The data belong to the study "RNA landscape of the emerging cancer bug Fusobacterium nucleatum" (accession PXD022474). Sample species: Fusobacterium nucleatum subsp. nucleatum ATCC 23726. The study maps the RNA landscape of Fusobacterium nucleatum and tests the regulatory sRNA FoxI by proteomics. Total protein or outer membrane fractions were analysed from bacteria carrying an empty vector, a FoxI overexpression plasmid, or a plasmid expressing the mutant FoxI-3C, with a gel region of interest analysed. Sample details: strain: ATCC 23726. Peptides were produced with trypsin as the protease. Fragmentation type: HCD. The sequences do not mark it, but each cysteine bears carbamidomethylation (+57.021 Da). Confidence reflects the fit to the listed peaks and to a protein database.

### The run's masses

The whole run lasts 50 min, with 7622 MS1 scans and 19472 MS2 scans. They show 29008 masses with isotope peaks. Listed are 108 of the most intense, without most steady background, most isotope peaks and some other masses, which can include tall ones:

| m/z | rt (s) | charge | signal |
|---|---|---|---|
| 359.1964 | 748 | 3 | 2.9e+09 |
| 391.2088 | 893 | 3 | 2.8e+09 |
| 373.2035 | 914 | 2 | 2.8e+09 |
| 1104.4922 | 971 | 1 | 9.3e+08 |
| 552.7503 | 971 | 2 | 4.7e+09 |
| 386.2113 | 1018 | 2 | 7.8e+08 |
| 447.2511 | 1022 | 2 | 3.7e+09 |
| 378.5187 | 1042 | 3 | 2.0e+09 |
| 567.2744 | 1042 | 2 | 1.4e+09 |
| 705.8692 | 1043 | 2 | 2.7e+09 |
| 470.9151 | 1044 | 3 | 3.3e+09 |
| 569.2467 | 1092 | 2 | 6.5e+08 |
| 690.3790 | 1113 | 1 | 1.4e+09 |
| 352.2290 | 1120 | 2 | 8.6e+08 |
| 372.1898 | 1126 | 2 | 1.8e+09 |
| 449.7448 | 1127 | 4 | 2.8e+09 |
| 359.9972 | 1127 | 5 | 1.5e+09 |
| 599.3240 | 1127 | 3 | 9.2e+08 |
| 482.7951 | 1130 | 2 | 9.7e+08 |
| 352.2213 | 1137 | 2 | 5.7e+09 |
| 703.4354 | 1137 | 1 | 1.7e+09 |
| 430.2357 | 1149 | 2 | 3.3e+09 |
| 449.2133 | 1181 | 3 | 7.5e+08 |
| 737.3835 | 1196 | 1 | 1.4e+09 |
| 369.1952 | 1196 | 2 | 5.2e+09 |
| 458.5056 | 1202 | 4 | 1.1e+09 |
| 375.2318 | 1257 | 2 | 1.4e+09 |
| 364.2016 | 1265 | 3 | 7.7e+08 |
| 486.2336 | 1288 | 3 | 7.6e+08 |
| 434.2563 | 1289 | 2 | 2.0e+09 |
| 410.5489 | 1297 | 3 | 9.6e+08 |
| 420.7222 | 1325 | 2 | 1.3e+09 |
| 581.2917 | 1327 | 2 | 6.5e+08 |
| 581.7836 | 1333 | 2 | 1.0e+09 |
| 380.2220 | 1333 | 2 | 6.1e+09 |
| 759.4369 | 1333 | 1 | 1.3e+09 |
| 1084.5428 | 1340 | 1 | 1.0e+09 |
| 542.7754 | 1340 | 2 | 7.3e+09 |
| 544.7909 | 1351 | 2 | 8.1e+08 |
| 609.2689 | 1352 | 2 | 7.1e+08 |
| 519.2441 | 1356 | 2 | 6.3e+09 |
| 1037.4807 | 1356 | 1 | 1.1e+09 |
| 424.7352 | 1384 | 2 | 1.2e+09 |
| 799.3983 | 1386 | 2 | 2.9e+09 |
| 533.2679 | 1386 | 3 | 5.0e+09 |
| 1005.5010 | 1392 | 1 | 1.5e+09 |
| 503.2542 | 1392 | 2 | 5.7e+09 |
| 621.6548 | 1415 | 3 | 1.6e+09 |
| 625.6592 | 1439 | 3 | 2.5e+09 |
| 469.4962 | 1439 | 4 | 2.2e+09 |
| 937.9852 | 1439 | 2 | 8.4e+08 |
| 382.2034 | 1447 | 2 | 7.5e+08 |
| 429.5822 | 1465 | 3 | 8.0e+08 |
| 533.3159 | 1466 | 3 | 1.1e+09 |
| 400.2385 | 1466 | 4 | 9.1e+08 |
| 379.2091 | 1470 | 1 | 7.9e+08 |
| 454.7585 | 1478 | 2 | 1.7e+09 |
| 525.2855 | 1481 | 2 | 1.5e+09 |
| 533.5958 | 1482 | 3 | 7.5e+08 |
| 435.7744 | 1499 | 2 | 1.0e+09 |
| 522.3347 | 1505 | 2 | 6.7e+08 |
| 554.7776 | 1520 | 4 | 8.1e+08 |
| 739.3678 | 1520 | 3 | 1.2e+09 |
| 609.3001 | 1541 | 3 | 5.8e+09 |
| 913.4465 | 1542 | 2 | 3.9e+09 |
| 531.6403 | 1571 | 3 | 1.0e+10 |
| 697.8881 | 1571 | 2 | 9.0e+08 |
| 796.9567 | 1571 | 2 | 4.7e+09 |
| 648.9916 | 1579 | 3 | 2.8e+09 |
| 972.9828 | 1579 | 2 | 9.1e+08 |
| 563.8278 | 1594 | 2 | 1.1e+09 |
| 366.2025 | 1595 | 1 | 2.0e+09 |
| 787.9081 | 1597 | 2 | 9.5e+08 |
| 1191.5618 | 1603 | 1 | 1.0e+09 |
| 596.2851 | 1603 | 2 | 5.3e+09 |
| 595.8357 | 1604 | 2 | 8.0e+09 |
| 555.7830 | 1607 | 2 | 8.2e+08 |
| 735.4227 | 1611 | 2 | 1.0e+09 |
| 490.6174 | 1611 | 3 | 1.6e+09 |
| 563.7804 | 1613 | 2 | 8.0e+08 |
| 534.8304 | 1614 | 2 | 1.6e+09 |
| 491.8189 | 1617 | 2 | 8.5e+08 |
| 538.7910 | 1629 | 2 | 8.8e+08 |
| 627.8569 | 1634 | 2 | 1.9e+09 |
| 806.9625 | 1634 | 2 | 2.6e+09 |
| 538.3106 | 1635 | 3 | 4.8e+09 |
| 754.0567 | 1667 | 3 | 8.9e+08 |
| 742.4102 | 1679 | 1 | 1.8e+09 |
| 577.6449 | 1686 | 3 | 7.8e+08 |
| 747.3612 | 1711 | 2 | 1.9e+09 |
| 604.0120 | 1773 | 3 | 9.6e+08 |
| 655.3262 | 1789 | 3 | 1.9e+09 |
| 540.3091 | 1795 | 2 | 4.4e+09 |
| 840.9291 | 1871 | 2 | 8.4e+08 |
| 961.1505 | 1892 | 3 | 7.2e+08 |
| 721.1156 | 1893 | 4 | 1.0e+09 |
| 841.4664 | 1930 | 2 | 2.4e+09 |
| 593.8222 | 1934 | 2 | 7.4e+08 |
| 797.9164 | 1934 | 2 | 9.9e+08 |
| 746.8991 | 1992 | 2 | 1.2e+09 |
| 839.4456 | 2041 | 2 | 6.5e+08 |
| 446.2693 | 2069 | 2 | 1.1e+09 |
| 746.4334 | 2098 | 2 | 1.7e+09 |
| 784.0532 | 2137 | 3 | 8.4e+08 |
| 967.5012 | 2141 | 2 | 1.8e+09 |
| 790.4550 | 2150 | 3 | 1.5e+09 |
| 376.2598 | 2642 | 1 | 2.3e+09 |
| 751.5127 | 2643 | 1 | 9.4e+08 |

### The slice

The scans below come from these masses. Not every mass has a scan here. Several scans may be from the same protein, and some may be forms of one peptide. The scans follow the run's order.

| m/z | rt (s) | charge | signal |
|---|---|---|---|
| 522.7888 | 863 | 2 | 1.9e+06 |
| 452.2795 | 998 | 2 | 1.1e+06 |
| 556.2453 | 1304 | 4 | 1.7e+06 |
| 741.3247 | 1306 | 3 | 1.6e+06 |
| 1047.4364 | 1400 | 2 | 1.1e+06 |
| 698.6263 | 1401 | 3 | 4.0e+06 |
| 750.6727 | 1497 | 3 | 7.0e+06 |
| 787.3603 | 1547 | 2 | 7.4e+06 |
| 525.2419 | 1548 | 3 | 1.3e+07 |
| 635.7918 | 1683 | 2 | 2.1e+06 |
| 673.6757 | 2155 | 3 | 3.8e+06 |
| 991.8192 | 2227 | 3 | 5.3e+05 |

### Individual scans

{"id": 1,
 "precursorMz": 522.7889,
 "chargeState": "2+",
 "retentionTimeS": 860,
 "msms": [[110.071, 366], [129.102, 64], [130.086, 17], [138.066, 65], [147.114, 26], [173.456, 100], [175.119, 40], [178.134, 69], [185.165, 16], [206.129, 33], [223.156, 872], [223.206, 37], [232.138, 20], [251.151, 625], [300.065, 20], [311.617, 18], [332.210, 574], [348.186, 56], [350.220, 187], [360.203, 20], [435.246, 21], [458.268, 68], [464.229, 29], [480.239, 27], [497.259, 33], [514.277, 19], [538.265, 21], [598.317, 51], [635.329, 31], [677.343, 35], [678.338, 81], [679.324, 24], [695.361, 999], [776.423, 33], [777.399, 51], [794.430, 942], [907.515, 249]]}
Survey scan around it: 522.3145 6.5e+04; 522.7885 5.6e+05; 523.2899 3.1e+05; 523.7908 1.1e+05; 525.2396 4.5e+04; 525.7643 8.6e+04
Suggested sequence: HIVPTHQGR [99%]
Protein: Tyrosine phenol-lyase (tpl, Q8RHM6)
Assigned peaks:
695.361: y6
794.430: y7
223.156: a2
251.151: b2
332.210: b3-H2O
110.071: imm. H
907.515: y8
350.220: b3
678.338: y6-NH3
348.186: y6^2+
777.399: y7-NH3
175.119: y1
677.343: y6-H2O
497.259: y4
776.423: y7-H2O
464.229: internal PTHQ
480.239: y4-NH3
232.138: y2
360.203: y3
514.277: precursor-NH3^2+

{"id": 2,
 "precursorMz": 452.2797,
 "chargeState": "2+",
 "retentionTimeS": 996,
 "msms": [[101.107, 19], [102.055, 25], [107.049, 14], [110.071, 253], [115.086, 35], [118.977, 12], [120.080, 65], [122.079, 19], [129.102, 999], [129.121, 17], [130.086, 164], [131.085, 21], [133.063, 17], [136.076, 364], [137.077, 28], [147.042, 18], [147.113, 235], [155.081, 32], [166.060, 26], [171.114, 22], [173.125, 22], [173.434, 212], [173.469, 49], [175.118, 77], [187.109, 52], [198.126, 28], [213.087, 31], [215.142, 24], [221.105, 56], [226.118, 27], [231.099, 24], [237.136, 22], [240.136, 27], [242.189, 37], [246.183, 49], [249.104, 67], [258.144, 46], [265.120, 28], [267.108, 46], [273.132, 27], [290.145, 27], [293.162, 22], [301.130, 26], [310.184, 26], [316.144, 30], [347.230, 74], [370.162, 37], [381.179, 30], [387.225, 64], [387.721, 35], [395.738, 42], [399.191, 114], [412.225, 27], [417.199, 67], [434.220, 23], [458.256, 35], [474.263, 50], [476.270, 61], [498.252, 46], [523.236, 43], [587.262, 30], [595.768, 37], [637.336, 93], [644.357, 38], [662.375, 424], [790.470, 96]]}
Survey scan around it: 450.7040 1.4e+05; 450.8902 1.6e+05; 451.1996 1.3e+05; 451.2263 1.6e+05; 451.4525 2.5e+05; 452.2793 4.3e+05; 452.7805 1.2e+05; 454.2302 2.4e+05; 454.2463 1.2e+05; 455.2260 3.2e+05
Suggested sequence: IKSVETVK [90%]
Protein: Tyrosine phenol-lyase (tpl, Q8RHM6)
Assigned peaks:
129.102: y1-H2O
662.375: y6
147.113: y1
130.086: y1-NH3
790.470: y7
347.230: y3
417.199: internal SVET
387.225: y7-NH3^2+
476.270: y4
246.183: y2
395.738: y7^2+
644.357: y6-H2O
242.189: b2
102.055: imm. E
101.107: imm. K

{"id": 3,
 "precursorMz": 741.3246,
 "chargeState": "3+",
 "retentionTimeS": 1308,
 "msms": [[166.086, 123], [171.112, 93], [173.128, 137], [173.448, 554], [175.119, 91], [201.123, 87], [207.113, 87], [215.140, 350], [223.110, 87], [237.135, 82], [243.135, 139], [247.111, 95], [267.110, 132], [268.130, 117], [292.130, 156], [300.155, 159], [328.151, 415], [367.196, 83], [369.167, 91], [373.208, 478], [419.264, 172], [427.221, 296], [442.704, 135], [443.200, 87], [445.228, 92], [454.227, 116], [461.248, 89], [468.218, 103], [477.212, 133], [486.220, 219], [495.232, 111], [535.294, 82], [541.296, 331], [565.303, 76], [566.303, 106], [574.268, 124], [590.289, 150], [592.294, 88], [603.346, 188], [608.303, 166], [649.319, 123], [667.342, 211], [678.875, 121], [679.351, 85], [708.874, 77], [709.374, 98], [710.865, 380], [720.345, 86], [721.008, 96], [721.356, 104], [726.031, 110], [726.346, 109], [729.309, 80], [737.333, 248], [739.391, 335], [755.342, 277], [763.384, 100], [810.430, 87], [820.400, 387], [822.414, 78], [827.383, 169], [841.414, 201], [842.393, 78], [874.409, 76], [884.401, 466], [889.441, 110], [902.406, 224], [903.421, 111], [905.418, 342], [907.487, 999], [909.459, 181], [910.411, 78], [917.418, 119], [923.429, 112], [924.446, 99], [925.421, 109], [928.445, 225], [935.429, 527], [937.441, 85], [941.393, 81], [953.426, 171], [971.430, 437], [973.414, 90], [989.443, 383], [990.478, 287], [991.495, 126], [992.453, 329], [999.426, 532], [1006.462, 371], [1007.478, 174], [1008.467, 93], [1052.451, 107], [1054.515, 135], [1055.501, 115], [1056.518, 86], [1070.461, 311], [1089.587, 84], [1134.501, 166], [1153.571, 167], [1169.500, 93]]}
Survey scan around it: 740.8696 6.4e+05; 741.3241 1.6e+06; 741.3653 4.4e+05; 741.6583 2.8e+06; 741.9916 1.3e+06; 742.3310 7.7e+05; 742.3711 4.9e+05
Suggested sequence: EIVHEM[+15.9949]FSYADGCTM[+15.9949]SGKK [99%]
Protein: Tyrosine phenol-lyase (tpl, Q8RHM6)
Assigned peaks:
999.426: y9
935.429: y9-CH4SO
884.401: y8
971.430: b8-H2O
820.400: y8-CH4SO
989.443: b8
1006.462: y10-CH4SO
215.140: a2
1070.461: y10
755.342: b6
737.333: b6-H2O
902.406: b7
486.220: b8-H2O^2+
667.342: y6
603.346: y6-CH4SO
419.264: y4
827.383: y7
608.303: b5
1134.501: b9-H2O
590.289: b5-H2O
243.135: b2
442.704: y8^2+
495.232: b8^2+
1052.451: y10-H2O
566.303: y5
763.384: y7-CH4SO
369.167: b6-H2O^2+
461.248: b4-H2O

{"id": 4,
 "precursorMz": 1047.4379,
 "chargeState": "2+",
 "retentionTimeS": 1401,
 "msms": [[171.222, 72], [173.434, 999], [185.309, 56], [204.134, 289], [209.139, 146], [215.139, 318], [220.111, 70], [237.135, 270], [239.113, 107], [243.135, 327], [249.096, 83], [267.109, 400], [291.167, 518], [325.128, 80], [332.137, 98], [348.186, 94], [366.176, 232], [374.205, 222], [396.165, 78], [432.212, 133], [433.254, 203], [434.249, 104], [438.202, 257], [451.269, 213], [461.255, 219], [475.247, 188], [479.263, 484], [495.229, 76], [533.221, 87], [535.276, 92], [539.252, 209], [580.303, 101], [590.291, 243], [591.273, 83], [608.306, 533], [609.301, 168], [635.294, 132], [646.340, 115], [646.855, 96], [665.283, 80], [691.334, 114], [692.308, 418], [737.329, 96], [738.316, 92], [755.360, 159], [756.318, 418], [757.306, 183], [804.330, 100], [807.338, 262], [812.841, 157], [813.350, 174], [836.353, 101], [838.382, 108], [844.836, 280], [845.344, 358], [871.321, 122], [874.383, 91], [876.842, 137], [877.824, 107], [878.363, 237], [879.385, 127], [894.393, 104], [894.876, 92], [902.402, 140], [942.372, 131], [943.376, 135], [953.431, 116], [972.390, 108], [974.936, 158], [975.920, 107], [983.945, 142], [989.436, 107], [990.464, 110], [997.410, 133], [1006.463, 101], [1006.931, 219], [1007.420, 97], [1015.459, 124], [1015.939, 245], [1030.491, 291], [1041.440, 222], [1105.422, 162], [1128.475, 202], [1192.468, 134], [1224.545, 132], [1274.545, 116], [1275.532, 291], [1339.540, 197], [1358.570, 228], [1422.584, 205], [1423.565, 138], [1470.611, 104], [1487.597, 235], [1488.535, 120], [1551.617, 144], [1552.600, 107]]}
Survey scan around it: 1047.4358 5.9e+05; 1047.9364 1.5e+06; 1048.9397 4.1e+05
Compared with scan 3, this peptide measures about 128.09 Da lighter. The peaks in common include scan 3's b2, b5, b7 and b8. Moved by the same mass: scan 3's y4 to 291.167 (y3 here), y5 to 438.202 (y4 here), y6 to 539.252 (y5 here), y9 to 871.321 (y8 here), y10 to 942.372 (y9 here).
Suggested sequence: EIVHEM[+15.9949]FSYADGCTM[+15.9949]SGK [99%]
Protein: Tyrosine phenol-lyase (tpl, Q8RHM6)
Assigned peaks:
608.306: b5
291.167: y3
479.263: b4
692.308: y7-CH4SO
845.344: y15-CH4SO^2+ M+1
243.135: b2
215.139: a2
1275.532: y12-CH4SO
204.134: y2
844.836: y15-CH4SO^2+
807.338: y8-CH4SO
438.202: y4
590.291: b5-H2O
366.176: internal VHE
374.205: y4-CH4SO
1041.440: y10-CH4SO
461.255: b4-H2O
451.269: a4
539.252: y5
1339.540: y12
1105.422: y10
1551.617: y14-CH4SO
902.402: b7
876.842: y15^2+
943.376: y9 M+1
1192.468: y11
942.372: y9
871.321: y8
989.436: b8
737.329: b6-H2O

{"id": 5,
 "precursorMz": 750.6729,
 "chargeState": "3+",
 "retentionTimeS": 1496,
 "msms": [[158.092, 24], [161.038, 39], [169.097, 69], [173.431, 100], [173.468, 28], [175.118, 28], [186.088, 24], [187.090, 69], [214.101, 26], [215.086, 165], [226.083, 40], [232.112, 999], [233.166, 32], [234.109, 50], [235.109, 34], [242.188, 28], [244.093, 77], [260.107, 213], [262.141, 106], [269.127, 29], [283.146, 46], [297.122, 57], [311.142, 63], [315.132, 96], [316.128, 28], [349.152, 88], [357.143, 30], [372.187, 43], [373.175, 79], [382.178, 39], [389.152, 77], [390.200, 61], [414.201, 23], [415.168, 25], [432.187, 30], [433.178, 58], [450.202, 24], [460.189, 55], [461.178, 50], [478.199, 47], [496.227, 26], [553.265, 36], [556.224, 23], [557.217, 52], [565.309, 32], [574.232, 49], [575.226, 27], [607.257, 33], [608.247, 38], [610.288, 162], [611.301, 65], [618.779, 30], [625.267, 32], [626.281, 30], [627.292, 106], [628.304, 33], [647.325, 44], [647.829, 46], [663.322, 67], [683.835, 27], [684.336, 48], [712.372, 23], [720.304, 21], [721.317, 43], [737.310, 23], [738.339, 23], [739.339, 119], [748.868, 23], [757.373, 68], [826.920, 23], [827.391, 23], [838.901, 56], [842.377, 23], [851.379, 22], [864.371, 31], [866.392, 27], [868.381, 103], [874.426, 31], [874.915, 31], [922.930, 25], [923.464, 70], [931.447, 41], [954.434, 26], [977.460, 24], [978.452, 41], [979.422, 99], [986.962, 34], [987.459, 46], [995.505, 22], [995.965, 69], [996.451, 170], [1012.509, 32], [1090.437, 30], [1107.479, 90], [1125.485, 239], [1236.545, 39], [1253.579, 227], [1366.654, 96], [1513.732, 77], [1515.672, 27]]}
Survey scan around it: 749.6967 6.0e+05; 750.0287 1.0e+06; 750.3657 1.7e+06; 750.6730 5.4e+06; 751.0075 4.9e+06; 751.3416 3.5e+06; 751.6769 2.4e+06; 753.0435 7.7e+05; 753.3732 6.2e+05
Suggested sequence: CVENAYFIKEQEEGYQDK [99%]
Protein: Tyrosine phenol-lyase (tpl, Q8RHM6)
Assigned peaks:
232.112: a2
1125.485: y9
1253.579: y10
260.107: b2
996.451: y8
610.288: y5
739.339: y6
627.292: y10^2+
262.141: y2
868.381: y7
979.422: b8-H2O
315.132: internal ENA
1366.654: y11
1107.479: y9-H2O
349.152: internal NAY
373.175: y3-NH3
1513.732: y12
389.152: b3
187.090: y3-NH3^2+
995.965: y16^2+
757.373: y12^2+
311.142: internal YF
390.200: y3
297.122: internal ENA-H2O
838.901: y13^2+
557.217: b5-NH3
574.232: b5
478.199: internal ENAY
283.146: internal YF-CO
987.459: y16-NH3^2+
372.187: y3-H2O
721.317: y6-H2O
931.447: y15^2+
1236.545: y10-NH3
382.178: internal AYF
553.265: y4
235.109: internal AY
986.962: y16-H2O^2+
874.426: y14^2+
618.779: b10-H2O^2+
242.188: internal IK
683.835: y11^2+
496.227: internal NAYF
922.930: y15-NH3^2+
158.092: internal NA-CO
186.088: internal NA
748.868: y12-NH3^2+
737.310: b6
556.224: b5-H2O
414.201: internal VENA

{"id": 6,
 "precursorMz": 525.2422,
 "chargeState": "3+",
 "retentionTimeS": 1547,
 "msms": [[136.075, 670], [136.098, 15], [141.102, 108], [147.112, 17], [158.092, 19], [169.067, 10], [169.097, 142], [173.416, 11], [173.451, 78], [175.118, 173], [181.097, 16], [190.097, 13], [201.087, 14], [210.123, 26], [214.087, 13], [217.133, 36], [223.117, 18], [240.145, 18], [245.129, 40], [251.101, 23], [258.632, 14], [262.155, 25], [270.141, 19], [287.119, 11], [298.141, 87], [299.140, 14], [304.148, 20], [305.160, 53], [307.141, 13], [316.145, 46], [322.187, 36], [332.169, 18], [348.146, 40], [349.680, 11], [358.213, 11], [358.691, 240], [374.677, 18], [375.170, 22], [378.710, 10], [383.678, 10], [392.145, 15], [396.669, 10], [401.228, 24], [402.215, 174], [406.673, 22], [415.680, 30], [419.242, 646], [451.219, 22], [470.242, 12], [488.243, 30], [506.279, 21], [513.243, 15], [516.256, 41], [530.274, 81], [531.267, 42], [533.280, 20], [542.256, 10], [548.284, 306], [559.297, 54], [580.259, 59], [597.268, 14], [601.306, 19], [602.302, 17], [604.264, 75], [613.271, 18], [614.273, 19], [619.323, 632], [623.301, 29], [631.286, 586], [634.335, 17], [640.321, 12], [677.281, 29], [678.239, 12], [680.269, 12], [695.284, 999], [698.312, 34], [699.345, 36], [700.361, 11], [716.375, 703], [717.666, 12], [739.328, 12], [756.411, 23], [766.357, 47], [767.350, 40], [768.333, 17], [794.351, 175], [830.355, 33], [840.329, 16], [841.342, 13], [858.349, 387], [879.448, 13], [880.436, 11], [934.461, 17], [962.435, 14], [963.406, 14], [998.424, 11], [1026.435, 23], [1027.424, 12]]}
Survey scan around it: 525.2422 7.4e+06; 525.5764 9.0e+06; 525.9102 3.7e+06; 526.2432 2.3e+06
Suggested sequence: M[+15.9949]RFEDYPAEPFR [90%]; MRYEDYPAEPFR [10%]
Protein: Tyrosine phenol-lyase (tpl, Q8RHM6)
Assigned peaks under the best match:
695.284: b5
716.375: y6
136.075: imm. Y
419.242: y3
619.323: y5
631.286: b5-CH4SO
858.349: b6
548.284: y4
358.691: y6^2+
794.351: b6-CH4SO
402.215: y3-NH3
175.118: y1
169.097: internal PA
141.102: internal PA-CO
298.141: internal PAE
530.274: y4-H2O
580.259: b4
305.160: y2-NH3
531.267: y4-NH3
516.256: b4-CH4SO
348.146: b5^2+
245.129: internal PF
217.133: internal PF-CO
322.187: y2
699.345: y6-NH3
830.355: a6
677.281: b5-H2O
210.123: y3^2+
401.228: y3-H2O
1026.435: b8
451.219: b3
304.148: b2
601.306: y5-H2O
158.092: y1-NH3
240.145: b2-CH4SO
602.302: y5-NH3
840.329: b6-H2O
392.145: internal FED
201.087: internal AE
962.435: b8-CH4SO
879.448: y7
287.119: b2-NH3
349.680: y6-H2O^2+

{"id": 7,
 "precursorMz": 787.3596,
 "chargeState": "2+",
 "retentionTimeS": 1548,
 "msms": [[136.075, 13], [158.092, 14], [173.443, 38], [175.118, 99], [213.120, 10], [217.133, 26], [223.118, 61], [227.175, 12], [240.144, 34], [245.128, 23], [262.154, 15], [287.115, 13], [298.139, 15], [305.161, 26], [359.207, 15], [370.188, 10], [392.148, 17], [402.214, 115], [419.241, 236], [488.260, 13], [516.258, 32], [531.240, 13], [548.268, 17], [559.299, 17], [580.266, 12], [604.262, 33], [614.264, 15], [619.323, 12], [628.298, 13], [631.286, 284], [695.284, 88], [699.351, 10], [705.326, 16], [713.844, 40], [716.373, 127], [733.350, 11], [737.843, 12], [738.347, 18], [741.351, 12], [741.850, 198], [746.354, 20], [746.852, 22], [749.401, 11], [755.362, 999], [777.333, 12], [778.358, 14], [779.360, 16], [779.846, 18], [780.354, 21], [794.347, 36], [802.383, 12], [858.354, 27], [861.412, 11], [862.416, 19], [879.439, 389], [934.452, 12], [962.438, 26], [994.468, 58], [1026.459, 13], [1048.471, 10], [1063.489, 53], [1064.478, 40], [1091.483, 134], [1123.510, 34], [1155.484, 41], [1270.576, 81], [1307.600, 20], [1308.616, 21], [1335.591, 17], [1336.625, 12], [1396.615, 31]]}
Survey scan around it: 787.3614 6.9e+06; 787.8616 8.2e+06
Same neutral mass as scan 6, at another charge and at about the same time. Recurring here: that scan's b5, b6, y1, y3, y5, y6 and y7.
Suggested sequence: M[+15.9949]RFEDYPAEPFR [99%]
Protein: Tyrosine phenol-lyase (tpl, Q8RHM6)
Assigned peaks:
755.362: precursor-CH4SO^2+
879.439: y7
631.286: b5-CH4SO
419.241: y3
1091.483: b9-CH4SO
716.373: y6
402.214: y3-NH3
175.118: y1
695.284: b5
1270.576: y10
994.468: y8
1155.484: b9
713.844: y11^2+
794.347: b6-CH4SO
1123.510: y9
516.258: b4-CH4SO
858.354: b6
305.161: y2-NH3
962.438: b8-CH4SO
862.416: y7-NH3
392.148: internal FED
705.326: y11-NH3^2+
298.139: internal PAE
158.092: y1-NH3
778.358: precursor-H2O^2+
287.115: b2-NH3
136.075: imm. Y
619.323: y5
699.351: y6-NH3

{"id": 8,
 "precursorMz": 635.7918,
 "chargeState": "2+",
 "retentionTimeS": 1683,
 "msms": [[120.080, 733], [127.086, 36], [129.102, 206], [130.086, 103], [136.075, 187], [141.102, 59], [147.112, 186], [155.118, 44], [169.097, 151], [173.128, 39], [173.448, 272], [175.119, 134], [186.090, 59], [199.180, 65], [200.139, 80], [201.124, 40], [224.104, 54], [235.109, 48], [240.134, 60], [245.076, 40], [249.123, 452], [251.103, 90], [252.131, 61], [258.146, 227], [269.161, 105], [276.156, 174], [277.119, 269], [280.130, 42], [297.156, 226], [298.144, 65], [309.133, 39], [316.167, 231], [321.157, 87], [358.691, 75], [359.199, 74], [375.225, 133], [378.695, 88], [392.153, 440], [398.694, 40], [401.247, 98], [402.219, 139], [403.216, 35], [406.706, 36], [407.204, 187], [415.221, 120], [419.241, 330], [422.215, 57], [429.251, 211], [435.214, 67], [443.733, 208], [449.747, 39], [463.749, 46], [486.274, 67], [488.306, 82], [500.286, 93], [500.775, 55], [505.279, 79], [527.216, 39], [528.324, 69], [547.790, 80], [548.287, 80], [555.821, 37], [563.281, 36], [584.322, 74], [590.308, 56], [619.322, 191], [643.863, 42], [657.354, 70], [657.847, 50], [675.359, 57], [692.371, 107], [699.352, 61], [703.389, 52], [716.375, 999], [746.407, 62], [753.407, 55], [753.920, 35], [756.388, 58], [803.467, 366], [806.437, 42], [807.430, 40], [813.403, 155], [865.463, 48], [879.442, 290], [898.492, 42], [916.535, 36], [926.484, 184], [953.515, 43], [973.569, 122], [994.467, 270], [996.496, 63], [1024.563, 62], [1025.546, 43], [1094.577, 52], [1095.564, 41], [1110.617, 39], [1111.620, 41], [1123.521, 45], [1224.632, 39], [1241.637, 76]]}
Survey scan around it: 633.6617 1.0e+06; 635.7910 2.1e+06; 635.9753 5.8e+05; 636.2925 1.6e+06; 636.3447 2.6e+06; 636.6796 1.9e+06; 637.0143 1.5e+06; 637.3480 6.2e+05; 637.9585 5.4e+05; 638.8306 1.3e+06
Compared with scan 7, this peptide measures about 303.14 Da lighter. The peaks in common include scan 7's y1, y3, y5, y6, y7, y8 and y9.
Suggested sequence: FEDYPAEPFR [99%]
Protein: Tyrosine phenol-lyase (tpl, Q8RHM6)
Assigned peaks:
716.375: y6
120.080: imm. F
249.123: a2
419.241: y3
879.442: y7
994.467: y8
277.119: b2
619.322: y5
136.075: imm. Y
402.219: y3-NH3
175.119: y1
548.287: y4
358.691: y6^2+
298.144: internal PAE
699.352: y6-NH3
1123.521: y9
280.130: internal PAE-H2O

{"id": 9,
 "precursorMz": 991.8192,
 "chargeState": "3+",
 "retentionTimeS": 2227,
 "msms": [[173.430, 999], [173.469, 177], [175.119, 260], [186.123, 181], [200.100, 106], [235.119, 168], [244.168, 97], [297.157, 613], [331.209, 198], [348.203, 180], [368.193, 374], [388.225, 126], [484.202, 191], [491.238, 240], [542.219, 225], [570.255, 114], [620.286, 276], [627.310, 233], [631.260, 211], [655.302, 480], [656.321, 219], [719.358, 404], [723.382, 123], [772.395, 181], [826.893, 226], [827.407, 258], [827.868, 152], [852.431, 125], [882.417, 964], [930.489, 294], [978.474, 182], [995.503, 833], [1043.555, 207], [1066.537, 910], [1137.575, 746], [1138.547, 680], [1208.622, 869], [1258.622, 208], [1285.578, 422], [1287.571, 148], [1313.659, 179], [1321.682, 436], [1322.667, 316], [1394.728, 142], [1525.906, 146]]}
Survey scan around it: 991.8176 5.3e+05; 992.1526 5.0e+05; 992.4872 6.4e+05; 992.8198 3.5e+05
Suggested sequence: FCPHIPQEEFPAQALAAAIYVECGVR [99%]
Protein: Tyrosine phenol-lyase (tpl, Q8RHM6)
Assigned peaks:
882.417: y7
1066.537: y9
1208.622: y11
995.503: y8
1137.575: y10
297.157: internal PAQ
655.302: b5
1321.682: y12
1285.578: b10
719.358: y6
368.193: internal PAQA
620.286: y5
175.119: y1
491.238: y4
627.310: a5
826.893: b14^2+
542.219: b4
331.209: y3
484.202: internal PQEE
978.474: y8-NH3
348.203: internal PHI
235.119: internal PH

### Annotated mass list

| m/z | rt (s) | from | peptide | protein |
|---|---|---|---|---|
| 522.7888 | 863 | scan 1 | HIVPTHQGR | tpl |
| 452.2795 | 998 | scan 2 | IKSVETVK | tpl |
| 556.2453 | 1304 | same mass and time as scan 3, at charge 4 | EIVHEM[+15.9949]FSYADGCTM[+15.9949]SGKK | tpl |
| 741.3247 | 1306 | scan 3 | EIVHEM[+15.9949]FSYADGCTM[+15.9949]SGKK | tpl |
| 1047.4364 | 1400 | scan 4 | EIVHEM[+15.9949]FSYADGCTM[+15.9949]SGK | tpl |
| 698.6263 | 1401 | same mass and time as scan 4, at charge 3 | EIVHEM[+15.9949]FSYADGCTM[+15.9949]SGK | tpl |
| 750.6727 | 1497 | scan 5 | CVENAYFIKEQEEGYQDK | tpl |
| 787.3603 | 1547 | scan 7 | M[+15.9949]RFEDYPAEPFR | tpl |
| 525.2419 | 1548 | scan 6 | M[+15.9949]RFEDYPAEPFR | tpl |
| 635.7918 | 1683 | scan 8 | FEDYPAEPFR | tpl |
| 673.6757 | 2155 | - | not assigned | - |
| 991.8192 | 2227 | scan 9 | FCPHIPQEEFPAQALAAAIYVECGVR | tpl |

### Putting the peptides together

- Scans 1, 2, 3, 4, 5, 6, 7, 8 and 9: 8 peptides of Tyrosine phenol-lyase (tpl, Q8RHM6). These scans cover residues 1-20, 95-103, 221-238, 242-260 and 355-380 of its 460 residues.